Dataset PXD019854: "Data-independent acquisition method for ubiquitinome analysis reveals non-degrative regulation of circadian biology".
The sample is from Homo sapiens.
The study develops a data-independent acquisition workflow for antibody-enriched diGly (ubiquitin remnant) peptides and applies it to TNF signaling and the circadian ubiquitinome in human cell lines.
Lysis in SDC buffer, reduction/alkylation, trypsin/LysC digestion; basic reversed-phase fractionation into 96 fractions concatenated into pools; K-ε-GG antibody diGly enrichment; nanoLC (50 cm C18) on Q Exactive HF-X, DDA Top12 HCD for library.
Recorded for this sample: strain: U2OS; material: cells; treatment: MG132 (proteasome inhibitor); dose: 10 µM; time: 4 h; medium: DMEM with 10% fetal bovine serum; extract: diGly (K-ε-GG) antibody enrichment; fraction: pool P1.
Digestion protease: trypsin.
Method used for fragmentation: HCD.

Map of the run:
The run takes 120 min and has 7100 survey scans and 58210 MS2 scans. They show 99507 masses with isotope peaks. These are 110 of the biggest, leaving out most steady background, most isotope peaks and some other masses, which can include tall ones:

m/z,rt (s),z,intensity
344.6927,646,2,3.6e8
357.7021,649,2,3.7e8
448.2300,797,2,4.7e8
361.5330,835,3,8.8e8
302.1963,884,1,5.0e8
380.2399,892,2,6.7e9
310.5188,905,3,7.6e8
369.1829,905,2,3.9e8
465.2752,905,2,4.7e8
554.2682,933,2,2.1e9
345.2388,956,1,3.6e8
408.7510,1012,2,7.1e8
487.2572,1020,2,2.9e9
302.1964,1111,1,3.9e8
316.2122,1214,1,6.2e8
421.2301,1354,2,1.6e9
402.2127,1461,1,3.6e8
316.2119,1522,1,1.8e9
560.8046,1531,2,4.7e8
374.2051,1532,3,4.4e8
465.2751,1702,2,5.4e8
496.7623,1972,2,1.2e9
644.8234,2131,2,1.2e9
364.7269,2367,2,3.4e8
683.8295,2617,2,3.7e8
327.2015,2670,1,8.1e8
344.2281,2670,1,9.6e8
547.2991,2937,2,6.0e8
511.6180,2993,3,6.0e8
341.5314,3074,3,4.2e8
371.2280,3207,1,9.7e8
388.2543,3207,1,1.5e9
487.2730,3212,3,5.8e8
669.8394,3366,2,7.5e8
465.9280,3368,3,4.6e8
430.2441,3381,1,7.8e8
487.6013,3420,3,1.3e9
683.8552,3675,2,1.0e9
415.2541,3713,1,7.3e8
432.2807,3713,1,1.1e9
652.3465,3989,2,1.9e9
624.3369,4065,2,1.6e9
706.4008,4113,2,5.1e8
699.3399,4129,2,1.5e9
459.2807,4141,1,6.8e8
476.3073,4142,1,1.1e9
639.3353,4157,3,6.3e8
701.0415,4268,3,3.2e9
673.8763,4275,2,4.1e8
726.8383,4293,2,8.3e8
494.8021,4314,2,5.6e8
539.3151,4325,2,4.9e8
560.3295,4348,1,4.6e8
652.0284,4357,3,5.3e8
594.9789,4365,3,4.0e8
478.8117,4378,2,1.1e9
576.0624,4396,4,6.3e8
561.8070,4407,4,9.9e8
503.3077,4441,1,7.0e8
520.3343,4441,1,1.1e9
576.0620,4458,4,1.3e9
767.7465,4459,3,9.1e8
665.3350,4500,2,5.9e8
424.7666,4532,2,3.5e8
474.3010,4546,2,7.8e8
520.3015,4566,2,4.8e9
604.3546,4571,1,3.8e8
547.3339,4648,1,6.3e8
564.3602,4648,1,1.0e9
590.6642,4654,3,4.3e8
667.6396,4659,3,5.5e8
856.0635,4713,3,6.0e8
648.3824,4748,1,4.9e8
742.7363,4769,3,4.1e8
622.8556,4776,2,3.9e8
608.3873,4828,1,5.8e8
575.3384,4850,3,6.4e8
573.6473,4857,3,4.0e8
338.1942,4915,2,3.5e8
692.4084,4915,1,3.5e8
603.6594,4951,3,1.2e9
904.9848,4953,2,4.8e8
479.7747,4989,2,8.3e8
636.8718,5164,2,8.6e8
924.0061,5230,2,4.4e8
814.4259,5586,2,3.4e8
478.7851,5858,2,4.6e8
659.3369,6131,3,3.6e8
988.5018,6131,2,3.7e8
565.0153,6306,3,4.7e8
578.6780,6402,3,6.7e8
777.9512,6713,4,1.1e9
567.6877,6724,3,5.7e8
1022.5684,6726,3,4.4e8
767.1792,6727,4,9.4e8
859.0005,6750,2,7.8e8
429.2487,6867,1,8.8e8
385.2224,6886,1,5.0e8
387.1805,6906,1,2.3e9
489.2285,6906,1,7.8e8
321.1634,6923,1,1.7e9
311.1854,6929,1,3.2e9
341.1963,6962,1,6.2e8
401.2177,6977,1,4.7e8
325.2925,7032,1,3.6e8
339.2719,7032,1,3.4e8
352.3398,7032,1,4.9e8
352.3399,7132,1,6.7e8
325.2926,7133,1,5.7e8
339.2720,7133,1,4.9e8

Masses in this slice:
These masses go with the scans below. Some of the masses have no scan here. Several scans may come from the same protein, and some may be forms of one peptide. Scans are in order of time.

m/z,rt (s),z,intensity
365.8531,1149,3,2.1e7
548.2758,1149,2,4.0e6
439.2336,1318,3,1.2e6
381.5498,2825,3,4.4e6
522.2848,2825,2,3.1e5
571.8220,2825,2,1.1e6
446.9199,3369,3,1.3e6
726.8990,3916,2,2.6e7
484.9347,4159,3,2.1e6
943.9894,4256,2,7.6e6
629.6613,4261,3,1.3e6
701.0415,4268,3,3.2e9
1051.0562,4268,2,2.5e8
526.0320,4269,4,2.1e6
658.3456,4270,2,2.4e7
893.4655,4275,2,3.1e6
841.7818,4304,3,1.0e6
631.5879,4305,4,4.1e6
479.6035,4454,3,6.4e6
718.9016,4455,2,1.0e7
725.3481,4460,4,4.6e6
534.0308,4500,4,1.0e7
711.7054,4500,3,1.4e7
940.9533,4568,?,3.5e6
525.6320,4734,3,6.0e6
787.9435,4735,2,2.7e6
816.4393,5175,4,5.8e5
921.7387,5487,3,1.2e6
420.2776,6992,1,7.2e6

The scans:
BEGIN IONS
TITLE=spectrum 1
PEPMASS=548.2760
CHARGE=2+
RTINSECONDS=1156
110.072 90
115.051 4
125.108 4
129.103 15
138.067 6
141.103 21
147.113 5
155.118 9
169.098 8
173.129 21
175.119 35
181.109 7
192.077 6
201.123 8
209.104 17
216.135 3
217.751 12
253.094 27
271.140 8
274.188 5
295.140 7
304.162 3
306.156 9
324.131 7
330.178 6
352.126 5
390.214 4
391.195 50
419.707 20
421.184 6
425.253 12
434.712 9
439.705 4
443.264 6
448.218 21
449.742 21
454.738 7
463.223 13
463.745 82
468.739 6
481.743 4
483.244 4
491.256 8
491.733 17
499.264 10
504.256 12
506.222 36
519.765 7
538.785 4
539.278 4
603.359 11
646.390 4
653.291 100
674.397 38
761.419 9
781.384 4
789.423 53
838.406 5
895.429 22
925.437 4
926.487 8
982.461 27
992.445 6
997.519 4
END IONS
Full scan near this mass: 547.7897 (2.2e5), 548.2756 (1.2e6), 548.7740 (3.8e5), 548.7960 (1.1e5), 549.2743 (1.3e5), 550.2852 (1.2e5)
Hits:
* LSK(+114.04)FDSER [99%]
Ion assignments: 173.129 [a2], 175.119 [y1], 201.123 [b2], 304.162 [y2], 391.195 [y3], 425.253 [b3-H2O], 439.705 [y6-NH3++], 443.264 [b3], 448.218 [y6++], 491.733 [y7++], 506.222 [y4], 653.291 [y5], 895.429 [y6], 982.461 [y7]

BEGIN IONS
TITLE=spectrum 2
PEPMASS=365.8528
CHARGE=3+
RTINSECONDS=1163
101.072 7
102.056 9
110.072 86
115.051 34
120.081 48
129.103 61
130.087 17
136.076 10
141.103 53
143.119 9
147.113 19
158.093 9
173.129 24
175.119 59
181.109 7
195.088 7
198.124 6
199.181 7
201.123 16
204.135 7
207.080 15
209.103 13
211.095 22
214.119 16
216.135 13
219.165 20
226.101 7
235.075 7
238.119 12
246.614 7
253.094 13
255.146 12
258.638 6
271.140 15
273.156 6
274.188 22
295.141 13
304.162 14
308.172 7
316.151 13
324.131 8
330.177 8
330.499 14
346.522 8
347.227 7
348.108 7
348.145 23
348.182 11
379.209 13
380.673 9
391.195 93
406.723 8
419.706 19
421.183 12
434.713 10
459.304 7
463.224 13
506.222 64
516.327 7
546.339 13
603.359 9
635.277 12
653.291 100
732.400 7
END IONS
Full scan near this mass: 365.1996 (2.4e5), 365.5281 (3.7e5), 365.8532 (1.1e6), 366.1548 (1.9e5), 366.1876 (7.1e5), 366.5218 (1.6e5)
Same neutral mass as scan 1, at another charge and at about the same time. Shared peaks include scan 1's b2, y1, y2, y3, y4 and y5.
Hits:
* LSK(+114.04)FDSER [99%]
Ion assignments: 102.056 [Imm-E], 120.081 [Imm-F], 158.093 [y1-NH3], 173.129 [a2], 175.119 [y1], 201.123 [b2], 304.162 [y2], 391.195 [y3], 506.222 [y4], 635.277 [y5-H2O], 653.291 [y5]

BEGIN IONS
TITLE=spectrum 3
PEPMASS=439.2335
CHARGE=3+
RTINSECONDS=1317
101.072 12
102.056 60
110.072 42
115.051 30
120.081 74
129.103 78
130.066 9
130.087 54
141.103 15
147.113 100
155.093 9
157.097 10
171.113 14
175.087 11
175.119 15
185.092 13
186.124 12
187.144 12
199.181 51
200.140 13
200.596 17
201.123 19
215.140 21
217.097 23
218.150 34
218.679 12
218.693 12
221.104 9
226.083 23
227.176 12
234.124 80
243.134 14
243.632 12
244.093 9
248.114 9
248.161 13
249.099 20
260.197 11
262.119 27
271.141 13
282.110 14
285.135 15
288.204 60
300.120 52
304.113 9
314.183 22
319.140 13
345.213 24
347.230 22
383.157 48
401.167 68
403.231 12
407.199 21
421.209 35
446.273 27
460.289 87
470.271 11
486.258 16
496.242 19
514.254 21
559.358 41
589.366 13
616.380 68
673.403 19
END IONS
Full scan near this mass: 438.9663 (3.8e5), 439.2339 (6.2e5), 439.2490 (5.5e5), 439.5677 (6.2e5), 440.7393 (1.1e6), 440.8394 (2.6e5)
Hits:
* PSDTIENVK(+114.04)AK [99%]
Ion assignments: 102.056 [Imm-E], 129.103 [y1-H2O], 130.087 [y1-NH3], 147.113 [y1], 157.097 [a2], 185.092 [b2], 200.140 [y2-H2O], 201.123 [y2-NH3], 218.150 [y2], 282.110 [b3-H2O], 300.120 [b3], 304.113 [internal SDT], 383.157 [b4-H2O], 401.167 [b4], 460.289 [y3], 486.258 [a5], 496.242 [b5-H2O], 514.254 [b5], 559.358 [y4], 673.403 [y5]

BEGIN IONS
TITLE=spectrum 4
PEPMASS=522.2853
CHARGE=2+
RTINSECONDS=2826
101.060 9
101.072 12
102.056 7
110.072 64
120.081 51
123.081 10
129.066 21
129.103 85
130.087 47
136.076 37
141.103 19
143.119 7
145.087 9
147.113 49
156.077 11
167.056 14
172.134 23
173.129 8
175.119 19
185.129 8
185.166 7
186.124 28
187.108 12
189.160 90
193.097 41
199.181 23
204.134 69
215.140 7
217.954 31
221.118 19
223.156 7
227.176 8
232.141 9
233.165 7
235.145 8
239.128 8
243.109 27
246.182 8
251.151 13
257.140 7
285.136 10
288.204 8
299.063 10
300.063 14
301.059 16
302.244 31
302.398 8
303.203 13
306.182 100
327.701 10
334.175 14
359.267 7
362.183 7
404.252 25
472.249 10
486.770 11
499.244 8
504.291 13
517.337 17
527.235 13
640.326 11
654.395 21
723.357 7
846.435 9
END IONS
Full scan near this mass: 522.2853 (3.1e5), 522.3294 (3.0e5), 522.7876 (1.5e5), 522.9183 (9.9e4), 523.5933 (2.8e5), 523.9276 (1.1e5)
Hits:
* AGNFHITVGK [99%]
Ion assignments: 101.072 [a2], 110.072 [Imm-H], 120.081 [Imm-F], 129.066 [b2], 129.103 [y1-H2O], 130.087 [y1-NH3], 147.113 [y1], 186.124 [y2-H2O], 187.108 [y2-NH3], 204.134 [y2], 243.109 [b3], 303.203 [y3], 327.701 [y6++], 362.183 [b7-H2O++], 404.252 [y4], 486.770 [y9++], 499.244 [a5], 517.337 [y5], 527.235 [b5], 640.326 [b6], 654.395 [y6], 723.357 [b7-H2O]

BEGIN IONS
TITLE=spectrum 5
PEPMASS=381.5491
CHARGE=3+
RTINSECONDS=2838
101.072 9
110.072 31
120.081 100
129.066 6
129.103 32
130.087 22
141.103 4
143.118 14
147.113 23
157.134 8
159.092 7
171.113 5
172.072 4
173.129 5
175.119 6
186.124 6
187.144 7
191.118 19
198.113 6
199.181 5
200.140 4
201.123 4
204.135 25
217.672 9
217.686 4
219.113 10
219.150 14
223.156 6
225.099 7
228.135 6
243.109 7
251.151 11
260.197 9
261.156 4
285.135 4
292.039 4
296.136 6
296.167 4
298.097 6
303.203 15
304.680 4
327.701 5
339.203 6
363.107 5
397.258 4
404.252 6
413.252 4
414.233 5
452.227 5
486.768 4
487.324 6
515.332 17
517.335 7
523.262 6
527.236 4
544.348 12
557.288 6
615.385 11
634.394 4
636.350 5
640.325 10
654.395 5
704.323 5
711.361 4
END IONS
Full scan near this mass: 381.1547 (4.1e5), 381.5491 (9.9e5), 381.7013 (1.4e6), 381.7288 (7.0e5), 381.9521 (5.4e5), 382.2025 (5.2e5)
Relative to scan 4, the neutral mass is about 99.07 Da heavier. The two peak together, so the shorter may have broken off the longer in the ion source. Recurring here: that scan's y1, y2, y3, y4, y5, y6, y6++ and y9++. Shifted by that mass: that scan's b2 to 228.135 (b3 here).
Hits:
* VAGNFHITVGK [99%]
Ion assignments: 101.072 [internal AG-CO], 110.072 [Imm-H], 120.081 [Imm-F], 129.066 [internal AG], 129.103 [y1-H2O], 130.087 [y1-NH3], 143.118 [a2], 147.113 [y1], 171.113 [b2], 172.072 [internal GN], 173.129 [internal TV-CO], 186.124 [y2-H2O], 200.140 [a3], 201.123 [internal TV], 204.135 [y2], 223.156 [internal HI-CO], 228.135 [b3], 243.109 [internal AGN], 251.151 [internal HI], 285.135 [internal FH], 303.203 [y3], 327.701 [y6++], 404.252 [y4], 486.768 [y9++], 517.335 [y5], 654.395 [y6]
Probable second peptide in the scan: LASHLNLAM(+15.99)C(+57.02)HLK, charge 4, m/z 381.70; its peaks: 260.197 [y2], 397.258 [y3], 557.288 [y4], 636.350 [b6], 704.323 [y5]

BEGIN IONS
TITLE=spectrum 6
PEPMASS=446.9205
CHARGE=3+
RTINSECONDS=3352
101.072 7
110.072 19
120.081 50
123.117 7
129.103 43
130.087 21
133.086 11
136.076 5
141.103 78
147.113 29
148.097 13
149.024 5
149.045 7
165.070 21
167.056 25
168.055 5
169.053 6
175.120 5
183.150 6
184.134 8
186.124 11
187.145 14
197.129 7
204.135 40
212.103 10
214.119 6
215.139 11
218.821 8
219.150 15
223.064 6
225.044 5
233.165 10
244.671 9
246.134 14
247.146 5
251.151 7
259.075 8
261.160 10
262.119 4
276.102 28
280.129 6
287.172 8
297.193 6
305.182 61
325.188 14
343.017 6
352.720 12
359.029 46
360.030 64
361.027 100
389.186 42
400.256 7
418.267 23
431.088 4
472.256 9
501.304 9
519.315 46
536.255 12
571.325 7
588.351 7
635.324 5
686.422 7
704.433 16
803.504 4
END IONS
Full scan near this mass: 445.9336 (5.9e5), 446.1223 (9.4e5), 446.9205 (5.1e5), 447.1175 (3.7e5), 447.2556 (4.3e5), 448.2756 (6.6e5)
Hits:
* M(+15.99)QIFVK(+57.02)TLTGK [90%]
Ion assignments: 101.072 [Imm-Q], 120.081 [Imm-F], 129.103 [y1-H2O], 130.087 [y1-NH3], 147.113 [y1], 186.124 [y2-H2O], 204.135 [y2], 212.103 [b2-CH4SO], 259.075 [b2-NH3], 276.102 [b2], 287.172 [y3-H2O], 305.182 [y3], 325.188 [b3-CH4SO], 352.720 [y6++], 389.186 [b3], 400.256 [y4-H2O], 418.267 [y4], 472.256 [b4-CH4SO], 501.304 [y5-H2O], 519.315 [y5], 536.255 [b4], 571.325 [b5-CH4SO], 635.324 [b5], 686.422 [y6-H2O], 704.433 [y6], 803.504 [y7]

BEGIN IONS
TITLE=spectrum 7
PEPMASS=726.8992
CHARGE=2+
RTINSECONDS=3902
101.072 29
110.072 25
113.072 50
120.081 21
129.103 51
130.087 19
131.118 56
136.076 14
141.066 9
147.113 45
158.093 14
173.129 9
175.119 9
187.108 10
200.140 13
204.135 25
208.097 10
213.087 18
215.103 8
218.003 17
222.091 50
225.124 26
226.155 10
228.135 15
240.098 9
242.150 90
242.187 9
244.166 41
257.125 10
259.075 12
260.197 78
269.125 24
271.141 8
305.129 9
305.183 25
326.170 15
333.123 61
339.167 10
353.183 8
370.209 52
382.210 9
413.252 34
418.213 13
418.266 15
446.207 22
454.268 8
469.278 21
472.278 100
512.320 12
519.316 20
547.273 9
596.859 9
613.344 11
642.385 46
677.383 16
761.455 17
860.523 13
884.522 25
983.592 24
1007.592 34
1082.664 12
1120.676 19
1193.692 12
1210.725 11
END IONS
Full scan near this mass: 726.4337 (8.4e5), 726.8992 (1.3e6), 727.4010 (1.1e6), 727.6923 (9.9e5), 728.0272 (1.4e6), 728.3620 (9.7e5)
Against scan 6, the neutral mass is about 114.04 Da heavier. Shared peaks include scan 6's y1, y2, y3, y4 and y5.
Hits:
* GM(+15.99)QIFVK(+114.04)TLTGK [99%]
Ion assignments: 101.072 [Imm-Q], 120.081 [Imm-F], 129.103 [y1-H2O], 130.087 [y1-NH3], 141.066 [b2-CH4SO], 147.113 [y1], 187.108 [y2-NH3], 204.135 [y2], 269.125 [b3-CH4SO], 305.129 [a3], 305.183 [y3], 333.123 [b3], 382.210 [b4-CH4SO], 418.213 [a4], 418.266 [y4], 446.207 [b4], 519.316 [y5], 761.455 [y6], 860.523 [y7], 1007.592 [y8], 1120.676 [y9]

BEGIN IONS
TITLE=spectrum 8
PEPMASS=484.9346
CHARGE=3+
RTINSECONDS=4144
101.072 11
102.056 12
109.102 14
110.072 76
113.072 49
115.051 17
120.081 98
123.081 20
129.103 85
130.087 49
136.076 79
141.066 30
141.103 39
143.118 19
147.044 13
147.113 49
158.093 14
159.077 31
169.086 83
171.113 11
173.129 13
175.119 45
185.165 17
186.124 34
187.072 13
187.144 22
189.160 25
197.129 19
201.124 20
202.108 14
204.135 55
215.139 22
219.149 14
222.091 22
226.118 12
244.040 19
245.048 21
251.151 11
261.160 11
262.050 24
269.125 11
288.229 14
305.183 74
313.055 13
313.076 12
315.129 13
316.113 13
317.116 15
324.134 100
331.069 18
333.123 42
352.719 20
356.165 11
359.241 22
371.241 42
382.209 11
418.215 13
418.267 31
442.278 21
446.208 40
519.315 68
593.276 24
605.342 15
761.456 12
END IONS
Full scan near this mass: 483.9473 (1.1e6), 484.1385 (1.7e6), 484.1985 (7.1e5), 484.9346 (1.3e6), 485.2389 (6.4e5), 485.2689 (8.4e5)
The same neutral mass as scan 7, at another charge, but 4 min later. Recurring here: scan 7's b3, b4, y1, y2, y3, y4, y5 and y6.
Hits:
* GM(+15.99)QIFVK(+114.04)TLTGK [99%]
Ion assignments: 101.072 [Imm-Q], 120.081 [Imm-F], 129.103 [y1-H2O], 130.087 [y1-NH3], 141.066 [b2-CH4SO], 147.113 [y1], 186.124 [y2-H2O], 201.124 [y4-NH3++], 204.135 [y2], 269.125 [b3-CH4SO], 305.183 [y3], 333.123 [b3], 382.209 [b4-CH4SO], 418.215 [a4], 418.267 [y4], 446.208 [b4], 519.315 [y5], 593.276 [b5], 761.456 [y6]

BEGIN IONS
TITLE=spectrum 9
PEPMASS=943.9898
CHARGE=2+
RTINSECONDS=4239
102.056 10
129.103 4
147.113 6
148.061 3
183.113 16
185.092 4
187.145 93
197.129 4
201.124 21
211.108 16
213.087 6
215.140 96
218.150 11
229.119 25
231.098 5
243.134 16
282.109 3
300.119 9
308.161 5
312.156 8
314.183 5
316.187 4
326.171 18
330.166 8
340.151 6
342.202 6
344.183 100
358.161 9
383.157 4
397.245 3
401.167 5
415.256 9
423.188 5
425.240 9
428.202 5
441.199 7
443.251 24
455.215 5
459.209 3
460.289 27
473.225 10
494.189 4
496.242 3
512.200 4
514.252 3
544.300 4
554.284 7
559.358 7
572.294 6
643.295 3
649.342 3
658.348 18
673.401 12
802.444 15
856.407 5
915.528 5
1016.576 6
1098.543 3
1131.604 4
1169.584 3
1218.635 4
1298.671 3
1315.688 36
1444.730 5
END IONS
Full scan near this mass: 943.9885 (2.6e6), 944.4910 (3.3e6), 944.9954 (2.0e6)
Compared with scan 3, this peptide measures about 571.29 Da heavier. Recurring here: scan 3's y1, y2, y3, y4 and y5.
Hits:
* TLEVEPSDTIENVK(+114.04)AK [99%]
Ion assignments: 102.056 [Imm-E], 129.103 [y1-H2O], 147.113 [y1], 185.092 [internal PS], 187.145 [a2], 197.129 [b2-H2O], 201.124 [y2-NH3], 211.108 [internal EV-H2O], 215.140 [b2], 218.150 [y2], 229.119 [internal EV], 243.134 [internal LE], 282.109 [internal PSD-H2O], 300.119 [internal PSD], 312.156 [internal DTI-H2O], 314.183 [internal K(+114.04)A], 316.187 [a3], 326.171 [b3-H2O], 330.166 [internal DTI], 340.151 [internal EVE-H2O], 342.202 [internal LEV], 344.183 [b3], 358.161 [internal EVE], 401.167 [internal PSDT], 415.256 [a4], 425.240 [b4-H2O], 443.251 [b4], 455.215 [internal EVEP], 459.209 [internal DTIE], 460.289 [y3], 514.252 [internal PSDTI], 544.300 [a5], 554.284 [b5-H2O], 559.358 [y4], 572.294 [b5], 643.295 [internal PSDTIE], 649.342 [y11-H2O++], 658.348 [y11++], 673.401 [y5], 802.444 [y6], 915.528 [y7], 1016.576 [y8], 1131.604 [y9], 1218.635 [y10], 1298.671 [y11-NH3], 1315.688 [y11], 1444.730 [y12]

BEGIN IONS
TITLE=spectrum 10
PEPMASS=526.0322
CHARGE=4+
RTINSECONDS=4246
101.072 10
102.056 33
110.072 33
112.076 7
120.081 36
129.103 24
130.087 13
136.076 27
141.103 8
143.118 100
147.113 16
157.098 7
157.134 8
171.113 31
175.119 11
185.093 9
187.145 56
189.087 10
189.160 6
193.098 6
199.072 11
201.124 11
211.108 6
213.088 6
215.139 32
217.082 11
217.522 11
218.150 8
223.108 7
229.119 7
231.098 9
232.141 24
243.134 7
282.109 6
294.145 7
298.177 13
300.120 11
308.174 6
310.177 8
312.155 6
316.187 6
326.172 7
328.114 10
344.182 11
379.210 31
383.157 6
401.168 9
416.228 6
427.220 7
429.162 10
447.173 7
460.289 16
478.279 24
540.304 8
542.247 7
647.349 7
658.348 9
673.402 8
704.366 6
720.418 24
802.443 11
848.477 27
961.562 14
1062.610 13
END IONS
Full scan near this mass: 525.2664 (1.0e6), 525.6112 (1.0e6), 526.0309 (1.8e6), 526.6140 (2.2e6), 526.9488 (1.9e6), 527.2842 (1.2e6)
Relative to scan 9, the neutral mass is about 214.13 Da heavier. Recurring here: that scan's b2, y1, y2, y3, y5, y6 and y11++.
Hits:
* TITLEVEPSDTIENVK(+114.04)AK [90%]
Ion assignments: 102.056 [Imm-E], 129.103 [y1-H2O], 130.087 [y1-NH3], 147.113 [y1], 187.145 [a2], 201.124 [y2-NH3], 215.139 [b2], 218.150 [y2], 282.109 [internal PSD-H2O], 298.177 [b3-H2O], 300.120 [internal PSD], 316.187 [b3], 326.172 [internal VEP], 344.182 [internal TLE], 401.168 [internal PSDT], 429.162 [internal EPSD], 460.289 [y3], 540.304 [b5-H2O], 658.348 [y11++], 673.402 [y5], 802.443 [y6]

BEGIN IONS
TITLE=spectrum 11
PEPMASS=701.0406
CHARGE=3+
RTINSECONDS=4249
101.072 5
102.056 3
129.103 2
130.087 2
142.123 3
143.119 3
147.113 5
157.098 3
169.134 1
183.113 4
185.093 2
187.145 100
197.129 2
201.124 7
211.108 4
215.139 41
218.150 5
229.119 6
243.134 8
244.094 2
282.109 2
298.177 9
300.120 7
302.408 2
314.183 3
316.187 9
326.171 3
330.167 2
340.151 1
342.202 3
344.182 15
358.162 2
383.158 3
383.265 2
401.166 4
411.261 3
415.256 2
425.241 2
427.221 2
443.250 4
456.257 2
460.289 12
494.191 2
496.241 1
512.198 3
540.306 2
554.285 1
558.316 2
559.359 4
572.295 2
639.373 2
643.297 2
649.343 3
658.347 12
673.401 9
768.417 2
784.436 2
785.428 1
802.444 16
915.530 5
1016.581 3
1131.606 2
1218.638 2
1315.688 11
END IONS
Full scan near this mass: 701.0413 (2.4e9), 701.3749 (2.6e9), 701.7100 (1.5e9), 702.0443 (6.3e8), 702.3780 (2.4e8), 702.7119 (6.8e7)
Same neutral mass as scan 10, at another charge and at about the same time. Recurring here: that scan's b2, b3, y1, y2, y3, y5, y6 and y11++.
Hits:
* TITLEVEPSDTIENVK(+114.04)AK [99%]
Ion assignments: 102.056 [Imm-E], 129.103 [y1-H2O], 130.087 [y1-NH3], 147.113 [y1], 157.098 [internal PS-CO], 185.093 [internal PS], 187.145 [a2], 197.129 [b2-H2O], 201.124 [y2-NH3], 211.108 [internal EV-H2O], 215.139 [b2], 218.150 [y2], 229.119 [internal EV], 243.134 [internal LE], 244.094 [internal EN], 282.109 [internal PSD-H2O], 298.177 [b3-H2O], 300.120 [internal PSD], 314.183 [internal K(+114.04)A], 316.187 [b3], 326.171 [internal VEP], 330.167 [internal DTI], 340.151 [internal EVE-H2O], 342.202 [internal LEV], 344.182 [internal TLE], 358.162 [internal EVE], 401.166 [internal PSDT], 411.261 [b4-H2O], 443.250 [internal TLEV], 456.257 [internal NVK(+114.04)], 460.289 [y3], 540.306 [b5-H2O], 558.316 [b5], 559.359 [y4], 639.373 [b6-H2O], 643.297 [internal PSDTIE], 649.343 [y11-H2O++], 658.347 [y11++], 673.401 [y5], 768.417 [b7-H2O], 784.436 [y6-H2O], 802.444 [y6], 915.530 [y7], 1016.581 [y8], 1131.606 [y9], 1218.638 [y10], 1315.688 [y11]

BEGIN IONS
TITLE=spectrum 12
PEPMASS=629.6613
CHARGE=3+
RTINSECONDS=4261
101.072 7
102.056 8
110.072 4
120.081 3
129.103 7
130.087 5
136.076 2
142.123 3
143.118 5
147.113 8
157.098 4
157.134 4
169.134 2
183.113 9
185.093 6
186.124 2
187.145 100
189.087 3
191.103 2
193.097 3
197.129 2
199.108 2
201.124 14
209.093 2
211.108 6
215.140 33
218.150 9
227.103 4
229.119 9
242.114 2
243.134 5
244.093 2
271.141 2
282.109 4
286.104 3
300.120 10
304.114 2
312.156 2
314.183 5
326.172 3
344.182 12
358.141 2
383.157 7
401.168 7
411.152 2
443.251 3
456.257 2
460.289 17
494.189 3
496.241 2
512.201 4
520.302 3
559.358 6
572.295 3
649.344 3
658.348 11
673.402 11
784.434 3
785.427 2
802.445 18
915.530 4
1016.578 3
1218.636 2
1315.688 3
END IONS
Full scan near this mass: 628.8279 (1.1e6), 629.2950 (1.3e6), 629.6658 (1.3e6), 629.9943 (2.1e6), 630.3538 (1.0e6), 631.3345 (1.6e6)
Same neutral mass as scan 9, in a different charge state and at about the same time. Recurring here: scan 9's y4, y5, y6, y7, y8, y10, y11 and y11++.
Hits:
* TLEVEPSDTIENVK(+114.04)AK [99%]
Ion assignments: 102.056 [Imm-E], 129.103 [y1-H2O], 130.087 [y1-NH3], 147.113 [y1], 157.098 [internal PS-CO], 185.093 [internal PS], 187.145 [a2], 197.129 [b2-H2O], 199.108 [internal EP-CO], 201.124 [y2-NH3], 209.093 [internal EP-H2O], 211.108 [internal EV-H2O], 215.140 [b2], 218.150 [y2], 227.103 [internal EP], 229.119 [internal EV], 243.134 [internal LE], 244.093 [internal EN], 282.109 [internal PSD-H2O], 286.104 [internal SDT-H2O], 300.120 [internal PSD], 304.114 [internal SDT], 314.183 [internal K(+114.04)A], 326.172 [b3-H2O], 344.182 [b3], 401.168 [internal PSDT], 443.251 [b4], 456.257 [internal NVK(+114.04)], 460.289 [y3], 559.358 [y4], 572.295 [b5], 649.344 [y11-H2O++], 658.348 [y11++], 673.402 [y5], 784.434 [y6-H2O], 802.445 [y6], 915.530 [y7], 1016.578 [y8], 1218.636 [y10], 1315.688 [y11]

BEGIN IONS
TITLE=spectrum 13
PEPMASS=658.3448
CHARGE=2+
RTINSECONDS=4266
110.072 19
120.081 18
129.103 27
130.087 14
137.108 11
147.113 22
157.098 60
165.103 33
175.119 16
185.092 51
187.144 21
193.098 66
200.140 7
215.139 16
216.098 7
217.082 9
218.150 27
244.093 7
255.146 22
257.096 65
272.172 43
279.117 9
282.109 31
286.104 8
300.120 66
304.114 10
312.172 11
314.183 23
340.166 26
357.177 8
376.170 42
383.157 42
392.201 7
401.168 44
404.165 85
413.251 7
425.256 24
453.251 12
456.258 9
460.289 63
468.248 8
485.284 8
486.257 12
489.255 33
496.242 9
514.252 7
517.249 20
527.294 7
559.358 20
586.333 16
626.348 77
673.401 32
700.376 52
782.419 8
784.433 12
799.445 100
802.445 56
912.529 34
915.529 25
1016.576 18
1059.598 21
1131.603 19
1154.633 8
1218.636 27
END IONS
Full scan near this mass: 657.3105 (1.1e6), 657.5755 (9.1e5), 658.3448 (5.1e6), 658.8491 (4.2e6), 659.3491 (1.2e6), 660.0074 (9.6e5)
Same neutral mass as scan 3, at another charge, but 49 min later. Shared peaks include that scan's b3, b4, b5, y1, y2, y3, y4 and y5.
Hits:
* PSDTIENVK(+114.04)AK [99%]
Ion assignments: 129.103 [y1-H2O], 130.087 [y1-NH3], 147.113 [y1], 157.098 [a2], 185.092 [b2], 200.140 [y2-H2O], 218.150 [y2], 282.109 [b3-H2O], 286.104 [internal SDT-H2O], 300.120 [b3], 304.114 [internal SDT], 357.177 [internal IEN], 383.157 [b4-H2O], 401.168 [b4], 413.251 [internal VK(+114.04)A], 456.258 [internal NVK(+114.04)], 460.289 [y3], 486.257 [a5], 496.242 [b5-H2O], 514.252 [b5], 527.294 [internal NVK(+114.04)A], 559.358 [y4], 673.401 [y5], 784.433 [y6-H2O], 802.445 [y6], 915.529 [y7], 1016.576 [y8], 1131.603 [y9], 1218.636 [y10]

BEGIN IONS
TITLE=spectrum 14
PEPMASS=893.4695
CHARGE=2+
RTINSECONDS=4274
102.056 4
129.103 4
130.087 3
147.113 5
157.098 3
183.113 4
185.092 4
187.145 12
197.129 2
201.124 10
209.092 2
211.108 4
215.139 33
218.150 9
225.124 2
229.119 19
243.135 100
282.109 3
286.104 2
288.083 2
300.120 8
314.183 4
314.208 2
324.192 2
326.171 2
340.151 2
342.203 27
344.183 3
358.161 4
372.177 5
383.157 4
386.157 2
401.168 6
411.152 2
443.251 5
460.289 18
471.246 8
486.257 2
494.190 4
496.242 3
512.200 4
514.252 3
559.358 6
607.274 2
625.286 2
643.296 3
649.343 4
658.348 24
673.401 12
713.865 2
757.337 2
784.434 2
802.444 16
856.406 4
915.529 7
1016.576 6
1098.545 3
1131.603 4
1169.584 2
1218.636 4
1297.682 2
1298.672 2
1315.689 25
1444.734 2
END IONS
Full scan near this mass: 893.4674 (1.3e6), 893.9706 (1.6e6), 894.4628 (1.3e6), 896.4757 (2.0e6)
Against scan 12, the neutral mass is about 101.04 Da lighter. The peaks in common include scan 12's y4, y5, y6, y7, y8, y10, y11 and y11++. Shifted by that mass: scan 12's b5 to 471.246 (b4 here).
Hits:
* LEVEPSDTIENVK(+114.04)AK [99%]
Ion assignments: 102.056 [Imm-E], 129.103 [y1-H2O], 130.087 [y1-NH3], 147.113 [y1], 157.098 [internal PS-CO], 185.092 [internal PS], 201.124 [y2-NH3], 211.108 [internal EV-H2O], 215.139 [a2], 218.150 [y2], 225.124 [b2-H2O], 229.119 [internal EV], 243.135 [b2], 282.109 [internal PSD-H2O], 300.120 [internal PSD], 314.183 [internal K(+114.04)A], 314.208 [a3], 324.192 [b3-H2O], 326.171 [internal VEP], 340.151 [internal EVE-H2O], 342.203 [b3], 344.183 [internal TIE], 358.161 [internal EVE], 401.168 [internal PSDT], 443.251 [a4], 460.289 [y3], 471.246 [b4], 514.252 [internal PSDTI], 559.358 [y4], 643.296 [internal PSDTIE], 649.343 [y11-H2O++], 658.348 [y11++], 673.401 [y5], 713.865 [y12-H2O++], 784.434 [y6-H2O], 802.444 [y6], 915.529 [y7], 1016.576 [y8], 1131.603 [y9], 1218.636 [y10], 1297.682 [y11-H2O], 1298.672 [y11-NH3], 1315.689 [y11], 1444.734 [y12]

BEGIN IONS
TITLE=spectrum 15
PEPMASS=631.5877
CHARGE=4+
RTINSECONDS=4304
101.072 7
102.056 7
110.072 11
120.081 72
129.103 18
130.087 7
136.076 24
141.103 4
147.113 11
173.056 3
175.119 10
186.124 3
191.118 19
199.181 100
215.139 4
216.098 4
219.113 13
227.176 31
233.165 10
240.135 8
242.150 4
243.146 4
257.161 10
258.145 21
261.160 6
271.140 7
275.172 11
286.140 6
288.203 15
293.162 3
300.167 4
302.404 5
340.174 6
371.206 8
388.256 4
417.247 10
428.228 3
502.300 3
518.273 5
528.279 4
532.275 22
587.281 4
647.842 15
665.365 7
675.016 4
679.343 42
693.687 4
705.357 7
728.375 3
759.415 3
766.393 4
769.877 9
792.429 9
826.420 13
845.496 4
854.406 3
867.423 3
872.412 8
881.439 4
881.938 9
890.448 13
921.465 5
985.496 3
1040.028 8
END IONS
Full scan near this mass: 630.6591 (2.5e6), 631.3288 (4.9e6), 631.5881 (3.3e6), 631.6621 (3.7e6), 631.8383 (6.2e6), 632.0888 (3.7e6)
Hits:
* LIFAGK(+114.04)QLEDGRTLSDYNIQK [99%]
Ion assignments: 101.072 [Imm-Q], 102.056 [Imm-E], 120.081 [Imm-F], 129.103 [y1-H2O], 130.087 [y1-NH3], 136.076 [Imm-Y], 147.113 [y1], 173.056 [internal DG], 191.118 [internal FA-CO], 199.181 [a2], 215.139 [internal TL], 219.113 [internal FA], 227.176 [b2], 233.165 [internal IF-CO], 242.150 [internal QL], 257.161 [y2-H2O], 258.145 [y2-NH3], 261.160 [internal IF], 275.172 [y2], 300.167 [internal GK(+114.04)], 371.206 [internal K(+114.04)Q], 388.256 [y3], 428.228 [internal GK(+114.04)Q], 502.300 [b5], 518.273 [internal FAGK(+114.04)], 532.275 [y9-H2O++], 647.842 [y11++], 665.365 [y5], 693.687 [y17+++], 705.357 [y12++], 766.393 [y19+++], 769.877 [y13++], 826.420 [y14++], 867.423 [y7], 881.439 [y15-H2O++], 881.938 [y15-NH3++], 890.448 [y15++], 1040.028 [y17++]

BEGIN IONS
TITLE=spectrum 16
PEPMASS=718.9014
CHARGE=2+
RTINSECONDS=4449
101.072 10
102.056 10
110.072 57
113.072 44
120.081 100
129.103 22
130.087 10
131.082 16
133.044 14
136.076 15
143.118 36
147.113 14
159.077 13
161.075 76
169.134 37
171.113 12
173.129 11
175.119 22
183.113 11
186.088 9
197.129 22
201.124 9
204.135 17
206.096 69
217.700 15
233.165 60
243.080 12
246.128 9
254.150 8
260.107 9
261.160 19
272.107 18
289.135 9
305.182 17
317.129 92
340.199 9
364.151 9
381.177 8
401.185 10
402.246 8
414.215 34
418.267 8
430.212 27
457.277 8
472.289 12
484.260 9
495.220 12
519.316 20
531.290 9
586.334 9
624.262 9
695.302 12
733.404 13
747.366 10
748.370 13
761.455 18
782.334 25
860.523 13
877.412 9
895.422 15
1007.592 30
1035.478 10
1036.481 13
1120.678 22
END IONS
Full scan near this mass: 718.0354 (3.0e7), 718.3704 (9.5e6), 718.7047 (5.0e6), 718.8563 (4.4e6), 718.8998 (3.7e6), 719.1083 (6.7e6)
Compared with scan 8, this peptide measures about 15.99 Da lighter. Shared peaks include scan 8's y1, y2, y3, y4, y5 and y6. Shifted by that mass: that scan's b3 to 317.129, b4 to 430.212.
Hits:
* GMQIFVK(+114.04)TLTGK [99%]
Ion assignments: 101.072 [Imm-Q], 120.081 [Imm-F], 129.103 [y1-H2O], 130.087 [y1-NH3], 147.113 [y1], 161.075 [a2], 204.135 [y2], 289.135 [a3], 305.182 [y3], 317.129 [b3], 418.267 [y4], 430.212 [b4], 457.277 [internal K(+114.04)TL], 519.316 [y5], 761.455 [y6], 860.523 [y7], 1007.592 [y8], 1120.678 [y9]

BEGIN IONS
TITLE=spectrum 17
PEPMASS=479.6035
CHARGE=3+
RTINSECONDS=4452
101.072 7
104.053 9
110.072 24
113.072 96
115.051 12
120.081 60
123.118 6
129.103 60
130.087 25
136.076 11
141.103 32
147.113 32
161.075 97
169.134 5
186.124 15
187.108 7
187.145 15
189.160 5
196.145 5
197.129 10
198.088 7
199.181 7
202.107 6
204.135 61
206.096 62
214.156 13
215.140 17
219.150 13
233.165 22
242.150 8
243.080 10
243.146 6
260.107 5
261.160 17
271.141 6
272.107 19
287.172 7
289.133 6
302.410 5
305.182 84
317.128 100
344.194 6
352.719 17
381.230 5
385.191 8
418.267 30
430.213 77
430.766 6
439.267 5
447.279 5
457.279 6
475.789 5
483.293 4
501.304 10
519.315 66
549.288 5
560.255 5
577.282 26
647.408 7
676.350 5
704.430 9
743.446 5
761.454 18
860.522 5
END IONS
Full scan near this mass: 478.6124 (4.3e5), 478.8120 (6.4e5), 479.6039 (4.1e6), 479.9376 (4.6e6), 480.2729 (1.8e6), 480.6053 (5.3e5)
Same neutral mass as scan 16, at another charge and at about the same time. The peaks in common include that scan's b4, y1, y2, y3, y4, y5, y6 and y7.
Hits:
* GMQIFVK(+114.04)TLTGK [99%]
Ion assignments: 101.072 [Imm-Q], 104.053 [Imm-M], 120.081 [Imm-F], 129.103 [y1-H2O], 130.087 [y1-NH3], 147.113 [y1], 161.075 [a2], 186.124 [y2-H2O], 187.108 [y2-NH3], 187.145 [internal TL-CO], 197.129 [internal TL-H2O], 204.135 [y2], 214.156 [internal QI-CO], 215.140 [internal TL], 233.165 [internal IF-CO], 242.150 [internal QI], 260.107 [internal MQ], 261.160 [internal IF], 287.172 [y3-H2O], 289.133 [a3], 305.182 [y3], 317.128 [b3], 344.194 [internal K(+114.04)T], 381.230 [y6++], 418.267 [y4], 430.213 [b4], 430.766 [y7++], 439.267 [internal K(+114.04)TL-H2O], 457.279 [internal K(+114.04)TL], 501.304 [y5-H2O], 519.315 [y5], 549.288 [a5], 560.255 [b5-NH3], 577.282 [b5], 676.350 [b6], 743.446 [y6-H2O], 761.454 [y6], 860.522 [y7]

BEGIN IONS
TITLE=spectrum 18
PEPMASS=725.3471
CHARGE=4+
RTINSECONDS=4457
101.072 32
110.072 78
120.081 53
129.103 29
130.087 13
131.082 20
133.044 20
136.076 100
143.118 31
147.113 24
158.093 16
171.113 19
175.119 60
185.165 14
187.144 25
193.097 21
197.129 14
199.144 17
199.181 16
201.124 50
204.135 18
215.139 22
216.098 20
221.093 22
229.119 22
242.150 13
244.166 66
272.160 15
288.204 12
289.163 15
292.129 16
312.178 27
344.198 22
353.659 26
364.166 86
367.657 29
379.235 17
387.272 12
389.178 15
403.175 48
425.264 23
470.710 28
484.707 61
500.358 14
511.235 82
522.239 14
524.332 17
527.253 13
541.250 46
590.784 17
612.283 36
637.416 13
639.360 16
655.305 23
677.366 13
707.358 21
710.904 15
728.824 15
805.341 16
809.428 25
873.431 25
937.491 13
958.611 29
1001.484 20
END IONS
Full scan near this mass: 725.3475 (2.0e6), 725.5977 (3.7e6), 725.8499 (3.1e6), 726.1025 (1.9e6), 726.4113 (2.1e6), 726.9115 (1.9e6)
Hits:
* DLAHC(+57.02)HAYLVEM(+15.99)SQLLQSM(+15.99)DVLHR [99%]
Ion assignments: 101.072 [Imm-Q], 110.072 [Imm-H], 133.044 [Imm-C(cam)], 136.076 [Imm-Y], 158.093 [y1-NH3], 175.119 [y1], 201.124 [a2], 216.098 [internal SQ], 229.119 [b2], 242.150 [internal QL], 272.160 [a3], 312.178 [y2], 367.657 [b6++], 403.175 [b7++], 425.264 [y3], 484.707 [b8++], 524.332 [y4], 541.250 [b9++], 590.784 [b10++], 639.360 [y5], 655.305 [b11++], 728.824 [b12++], 805.341 [b7], 809.428 [y7-CH4SO], 873.431 [y7], 937.491 [y8-CH4SO], 1001.484 [y8]

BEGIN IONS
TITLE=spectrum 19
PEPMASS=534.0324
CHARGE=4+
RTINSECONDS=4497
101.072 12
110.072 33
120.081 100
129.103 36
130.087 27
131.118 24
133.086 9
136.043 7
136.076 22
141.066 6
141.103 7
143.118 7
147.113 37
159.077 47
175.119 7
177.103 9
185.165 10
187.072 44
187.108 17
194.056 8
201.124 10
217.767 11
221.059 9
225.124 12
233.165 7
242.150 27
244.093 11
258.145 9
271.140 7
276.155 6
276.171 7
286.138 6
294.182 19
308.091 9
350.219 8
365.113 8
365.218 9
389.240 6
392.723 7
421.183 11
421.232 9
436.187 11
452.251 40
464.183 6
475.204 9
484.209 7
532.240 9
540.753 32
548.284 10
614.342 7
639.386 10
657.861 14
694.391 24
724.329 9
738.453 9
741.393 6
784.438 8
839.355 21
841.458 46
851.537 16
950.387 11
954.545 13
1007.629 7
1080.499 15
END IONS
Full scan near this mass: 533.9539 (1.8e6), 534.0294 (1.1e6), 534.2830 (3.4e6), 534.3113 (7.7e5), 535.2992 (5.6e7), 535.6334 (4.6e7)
Hits:
* LQEEHSLQDVIFK(+114.04)SAFK [99%]
Ion assignments: 101.072 [Imm-Q], 110.072 [Imm-H], 120.081 [Imm-F], 129.103 [y1-H2O], 130.087 [y1-NH3], 141.066 [internal SA-H2O], 147.113 [y1], 159.077 [internal SA], 201.124 [internal SL], 225.124 [b2-NH3], 242.150 [b2], 244.093 [internal QD], 276.171 [y2-H2O], 294.182 [y2], 365.218 [y3], 421.232 [y6++], 452.251 [y4], 532.240 [b9-NH3++], 540.753 [b9++], 548.284 [internal FK(+114.04)SA], 694.391 [y5], 724.329 [b6], 841.458 [y6], 954.545 [y7], 1080.499 [b9]

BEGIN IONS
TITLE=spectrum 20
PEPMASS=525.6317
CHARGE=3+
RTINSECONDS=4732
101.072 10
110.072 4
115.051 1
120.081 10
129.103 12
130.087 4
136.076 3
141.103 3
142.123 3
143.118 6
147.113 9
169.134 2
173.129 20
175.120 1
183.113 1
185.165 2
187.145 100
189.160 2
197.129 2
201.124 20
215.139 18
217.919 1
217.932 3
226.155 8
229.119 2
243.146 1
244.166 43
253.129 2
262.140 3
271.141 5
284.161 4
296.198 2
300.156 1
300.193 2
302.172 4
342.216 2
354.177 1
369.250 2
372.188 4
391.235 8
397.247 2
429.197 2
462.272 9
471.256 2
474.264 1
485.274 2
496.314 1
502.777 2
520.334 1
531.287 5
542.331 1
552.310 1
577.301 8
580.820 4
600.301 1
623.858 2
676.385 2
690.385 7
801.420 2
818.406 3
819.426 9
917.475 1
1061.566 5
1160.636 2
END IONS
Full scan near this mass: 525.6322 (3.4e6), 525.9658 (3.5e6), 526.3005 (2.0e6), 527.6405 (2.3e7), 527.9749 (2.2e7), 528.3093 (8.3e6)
Hits:
* TLSLVK(+114.04)ELDAFPK [99%]
Ion assignments: 120.081 [Imm-F], 129.103 [y1-H2O], 130.087 [y1-NH3], 147.113 [y1], 173.129 [internal LS-CO], 183.113 [internal LS-H2O], 187.145 [a2], 197.129 [b2-H2O], 201.124 [internal LS], 215.139 [b2], 226.155 [y2-H2O], 229.119 [internal LD], 244.166 [y2], 284.161 [b3-H2O], 300.156 [internal LDA], 300.193 [internal SLV], 302.172 [b3], 342.216 [internal VK(+114.04)], 354.177 [internal K(+114.04)E-H2O], 372.188 [internal K(+114.04)E], 391.235 [y3], 397.247 [b4-H2O], 429.197 [internal ELDA], 462.272 [y4], 471.256 [internal VK(+114.04)E], 485.274 [internal K(+114.04)EL], 496.314 [b5-H2O], 531.287 [y8++], 542.331 [internal SLVK(+114.04)], 577.301 [y5], 580.820 [y9++], 600.301 [internal K(+114.04)ELD], 690.385 [y6], 801.420 [y7-H2O], 819.426 [y7], 1061.566 [y8], 1160.636 [y9]

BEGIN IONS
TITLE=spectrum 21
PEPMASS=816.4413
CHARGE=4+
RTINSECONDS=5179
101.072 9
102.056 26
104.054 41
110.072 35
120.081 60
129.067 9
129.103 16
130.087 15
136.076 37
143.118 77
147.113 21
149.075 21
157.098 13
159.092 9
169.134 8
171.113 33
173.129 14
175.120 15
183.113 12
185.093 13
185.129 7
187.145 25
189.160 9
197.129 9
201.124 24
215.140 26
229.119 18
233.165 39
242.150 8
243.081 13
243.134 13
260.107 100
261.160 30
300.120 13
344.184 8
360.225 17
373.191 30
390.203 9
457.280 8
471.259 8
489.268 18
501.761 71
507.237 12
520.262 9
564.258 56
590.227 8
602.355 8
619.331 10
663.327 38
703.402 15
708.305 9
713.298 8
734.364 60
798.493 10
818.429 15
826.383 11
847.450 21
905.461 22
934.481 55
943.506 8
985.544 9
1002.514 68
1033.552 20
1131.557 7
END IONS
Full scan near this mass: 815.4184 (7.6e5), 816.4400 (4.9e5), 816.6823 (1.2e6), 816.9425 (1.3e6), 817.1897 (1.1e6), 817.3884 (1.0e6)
Hits:
* GGMQIFVKTLTGK(+114.04)TITLEVEPSDTIENVK [45%]
* GGMQIFVK(+114.04)TLTGKTITLEVEPSDTIENVK [40%]
Positional isomers that this scan does not fully resolve.
Ion assignments, assuming the first: 101.072 [Imm-Q], 102.056 [Imm-E], 104.054 [Imm-M], 120.081 [Imm-F], 129.103 [y1-H2O], 130.087 [y1-NH3], 147.113 [y1], 300.120 [internal PSD], 344.184 [internal TLE], 360.225 [y3], 373.191 [internal MQI], 457.280 [internal K(+114.04)TI], 471.259 [y4-H2O], 489.268 [y4], 501.761 [y9++], 520.262 [internal MQIF], 602.355 [y5], 703.402 [y6], 818.429 [y7], 905.461 [y8], 1002.514 [y9], 1131.557 [y10]
Probable second peptide in the scan: FIEC(+57.02)YIAEQNM(+15.99)VSIAVGC(+57.02)ATR, charge 3, m/z 816.72; its peaks: 175.120 [y1], 261.160 [b2], 390.203 [b3], 507.237 [y4], 564.258 [y5], 663.327 [y6], 713.298 [b5], 734.364 [y7], 826.383 [b6], 847.450 [y8], 934.481 [y9], 1033.552 [y10]

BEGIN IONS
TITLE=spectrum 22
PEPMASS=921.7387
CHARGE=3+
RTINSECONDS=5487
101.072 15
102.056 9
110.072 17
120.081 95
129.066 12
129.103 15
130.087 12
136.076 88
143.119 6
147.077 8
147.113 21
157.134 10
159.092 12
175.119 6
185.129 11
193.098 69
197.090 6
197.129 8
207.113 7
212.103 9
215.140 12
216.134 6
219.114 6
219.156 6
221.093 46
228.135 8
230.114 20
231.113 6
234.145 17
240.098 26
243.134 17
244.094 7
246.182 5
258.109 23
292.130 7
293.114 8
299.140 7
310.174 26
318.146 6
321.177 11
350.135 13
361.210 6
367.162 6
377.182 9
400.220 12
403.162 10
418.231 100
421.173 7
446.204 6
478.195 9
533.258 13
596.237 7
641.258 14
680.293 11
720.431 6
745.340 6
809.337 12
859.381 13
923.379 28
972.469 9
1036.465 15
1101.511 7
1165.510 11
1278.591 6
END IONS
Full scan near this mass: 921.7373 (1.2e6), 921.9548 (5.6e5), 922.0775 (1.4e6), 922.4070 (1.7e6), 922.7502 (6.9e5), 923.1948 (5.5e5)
Hits:
* GYEQYYSFTQFALELNEM(+15.99)DPSSK [90%]
Ion assignments: 101.072 [Imm-Q], 102.056 [Imm-E], 120.081 [Imm-F], 129.103 [y1-H2O], 130.087 [y1-NH3], 136.076 [Imm-Y], 147.113 [y1], 157.134 [internal AL-CO], 185.129 [internal AL], 193.098 [a2], 212.103 [internal TQ-H2O], 215.140 [internal LE-CO], 216.134 [y2-H2O], 219.114 [internal FA], 221.093 [b2], 228.135 [internal LN], 230.114 [internal TQ], 234.145 [y2], 240.098 [internal EQ-H2O], 243.134 [internal LE], 244.094 [internal NE], 258.109 [internal EQ], 292.130 [internal QY], 293.114 [internal YE], 321.177 [y3], 350.135 [b3], 377.182 [internal FTQ], 400.220 [y4-H2O], 403.162 [internal YEQ-H2O], 418.231 [y4], 421.173 [internal YEQ], 478.195 [b4], 533.258 [y5], 641.258 [b5], 680.293 [y6], 745.340 [y7-CH4SO], 809.337 [y7], 859.381 [y8-CH4SO], 923.379 [y8], 972.469 [y9-CH4SO], 1036.465 [y9], 1101.511 [y10-CH4SO], 1165.510 [y10], 1278.591 [y11]

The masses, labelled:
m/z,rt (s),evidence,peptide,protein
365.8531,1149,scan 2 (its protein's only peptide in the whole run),LSK(+114.04)FDSER,AP2M1 (rests on one peptide)
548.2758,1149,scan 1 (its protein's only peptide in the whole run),LSK(+114.04)FDSER,AP2M1 (rests on one peptide)
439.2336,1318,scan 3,PSDTIENVK(+114.04)AK,UBC (or a close relative)
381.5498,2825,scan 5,VAGNFHITVGK,ERGIC2
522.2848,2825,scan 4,AGNFHITVGK,ERGIC2
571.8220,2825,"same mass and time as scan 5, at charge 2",VAGNFHITVGK,ERGIC2
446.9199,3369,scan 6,M(+15.99)QIFVK(+57.02)TLTGK,UBC (or a close relative)
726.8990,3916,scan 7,GM(+15.99)QIFVK(+114.04)TLTGK,UBC (or a close relative)
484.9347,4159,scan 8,GM(+15.99)QIFVK(+114.04)TLTGK,UBC (or a close relative)
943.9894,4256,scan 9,TLEVEPSDTIENVK(+114.04)AK,UBC (or a close relative)
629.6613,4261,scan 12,TLEVEPSDTIENVK(+114.04)AK,UBC (or a close relative)
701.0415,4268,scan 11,TITLEVEPSDTIENVK(+114.04)AK,UBC (or a close relative)
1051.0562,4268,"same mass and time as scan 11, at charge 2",TITLEVEPSDTIENVK(+114.04)AK,UBC (or a close relative)
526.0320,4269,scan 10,TITLEVEPSDTIENVK(+114.04)AK,UBC (or a close relative)
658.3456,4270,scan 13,PSDTIENVK(+114.04)AK,UBC (or a close relative)
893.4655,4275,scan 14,LEVEPSDTIENVK(+114.04)AK,UBC (or a close relative)
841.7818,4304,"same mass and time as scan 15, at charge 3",LIFAGK(+114.04)QLEDGRTLSDYNIQK,UBC (or a close relative)
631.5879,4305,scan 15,LIFAGK(+114.04)QLEDGRTLSDYNIQK,UBC (or a close relative)
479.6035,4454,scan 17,GMQIFVK(+114.04)TLTGK,UBC (or a close relative)
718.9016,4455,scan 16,GMQIFVK(+114.04)TLTGK,UBC (or a close relative)
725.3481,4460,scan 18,DLAHC(+57.02)HAYLVEM(+15.99)SQLLQSM(+15.99)DVLHR,OSBPL3
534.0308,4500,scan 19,LQEEHSLQDVIFK(+114.04)SAFK,ERGIC2
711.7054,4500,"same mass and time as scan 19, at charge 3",LQEEHSLQDVIFK(+114.04)SAFK,ERGIC2
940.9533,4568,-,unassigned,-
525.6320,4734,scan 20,TLSLVK(+114.04)ELDAFPK,ERGIC2
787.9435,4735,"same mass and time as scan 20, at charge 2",TLSLVK(+114.04)ELDAFPK,ERGIC2
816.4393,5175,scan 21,GGMQIFVKTLTGK(+114.04)TITLEVEPSDTIENVK (site uncertain),UBC (or a close relative)
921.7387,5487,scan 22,GYEQYYSFTQFALELNEM(+15.99)DPSSK,OSBPL3
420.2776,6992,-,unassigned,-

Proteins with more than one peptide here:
- Scans 3, 6, 7, 8, 9, 10, 11, 12, 13, 14, 15, 16, 17 and 21: 8 peptides of Polyubiquitin-C (UBC, P0CG48). These scans cover residues 1-29, 43-63 and 75-103 of its 685 residues. Each could also come from a close relative.
- Scans 4, 5, 19 and 20: 4 peptides of Endoplasmic reticulum-Golgi intermediate compartment protein 2 (ERGIC2, Q96RQ1). These scans cover residues 9-21, 134-150 and 181-191 of its 377 residues.
- Scans 18 and 22: 2 peptides of Oxysterol-binding protein-related protein 3 (OSBPL3, Q9H4L5). These scans cover residues 225-248 and 778-800 of its 887 residues.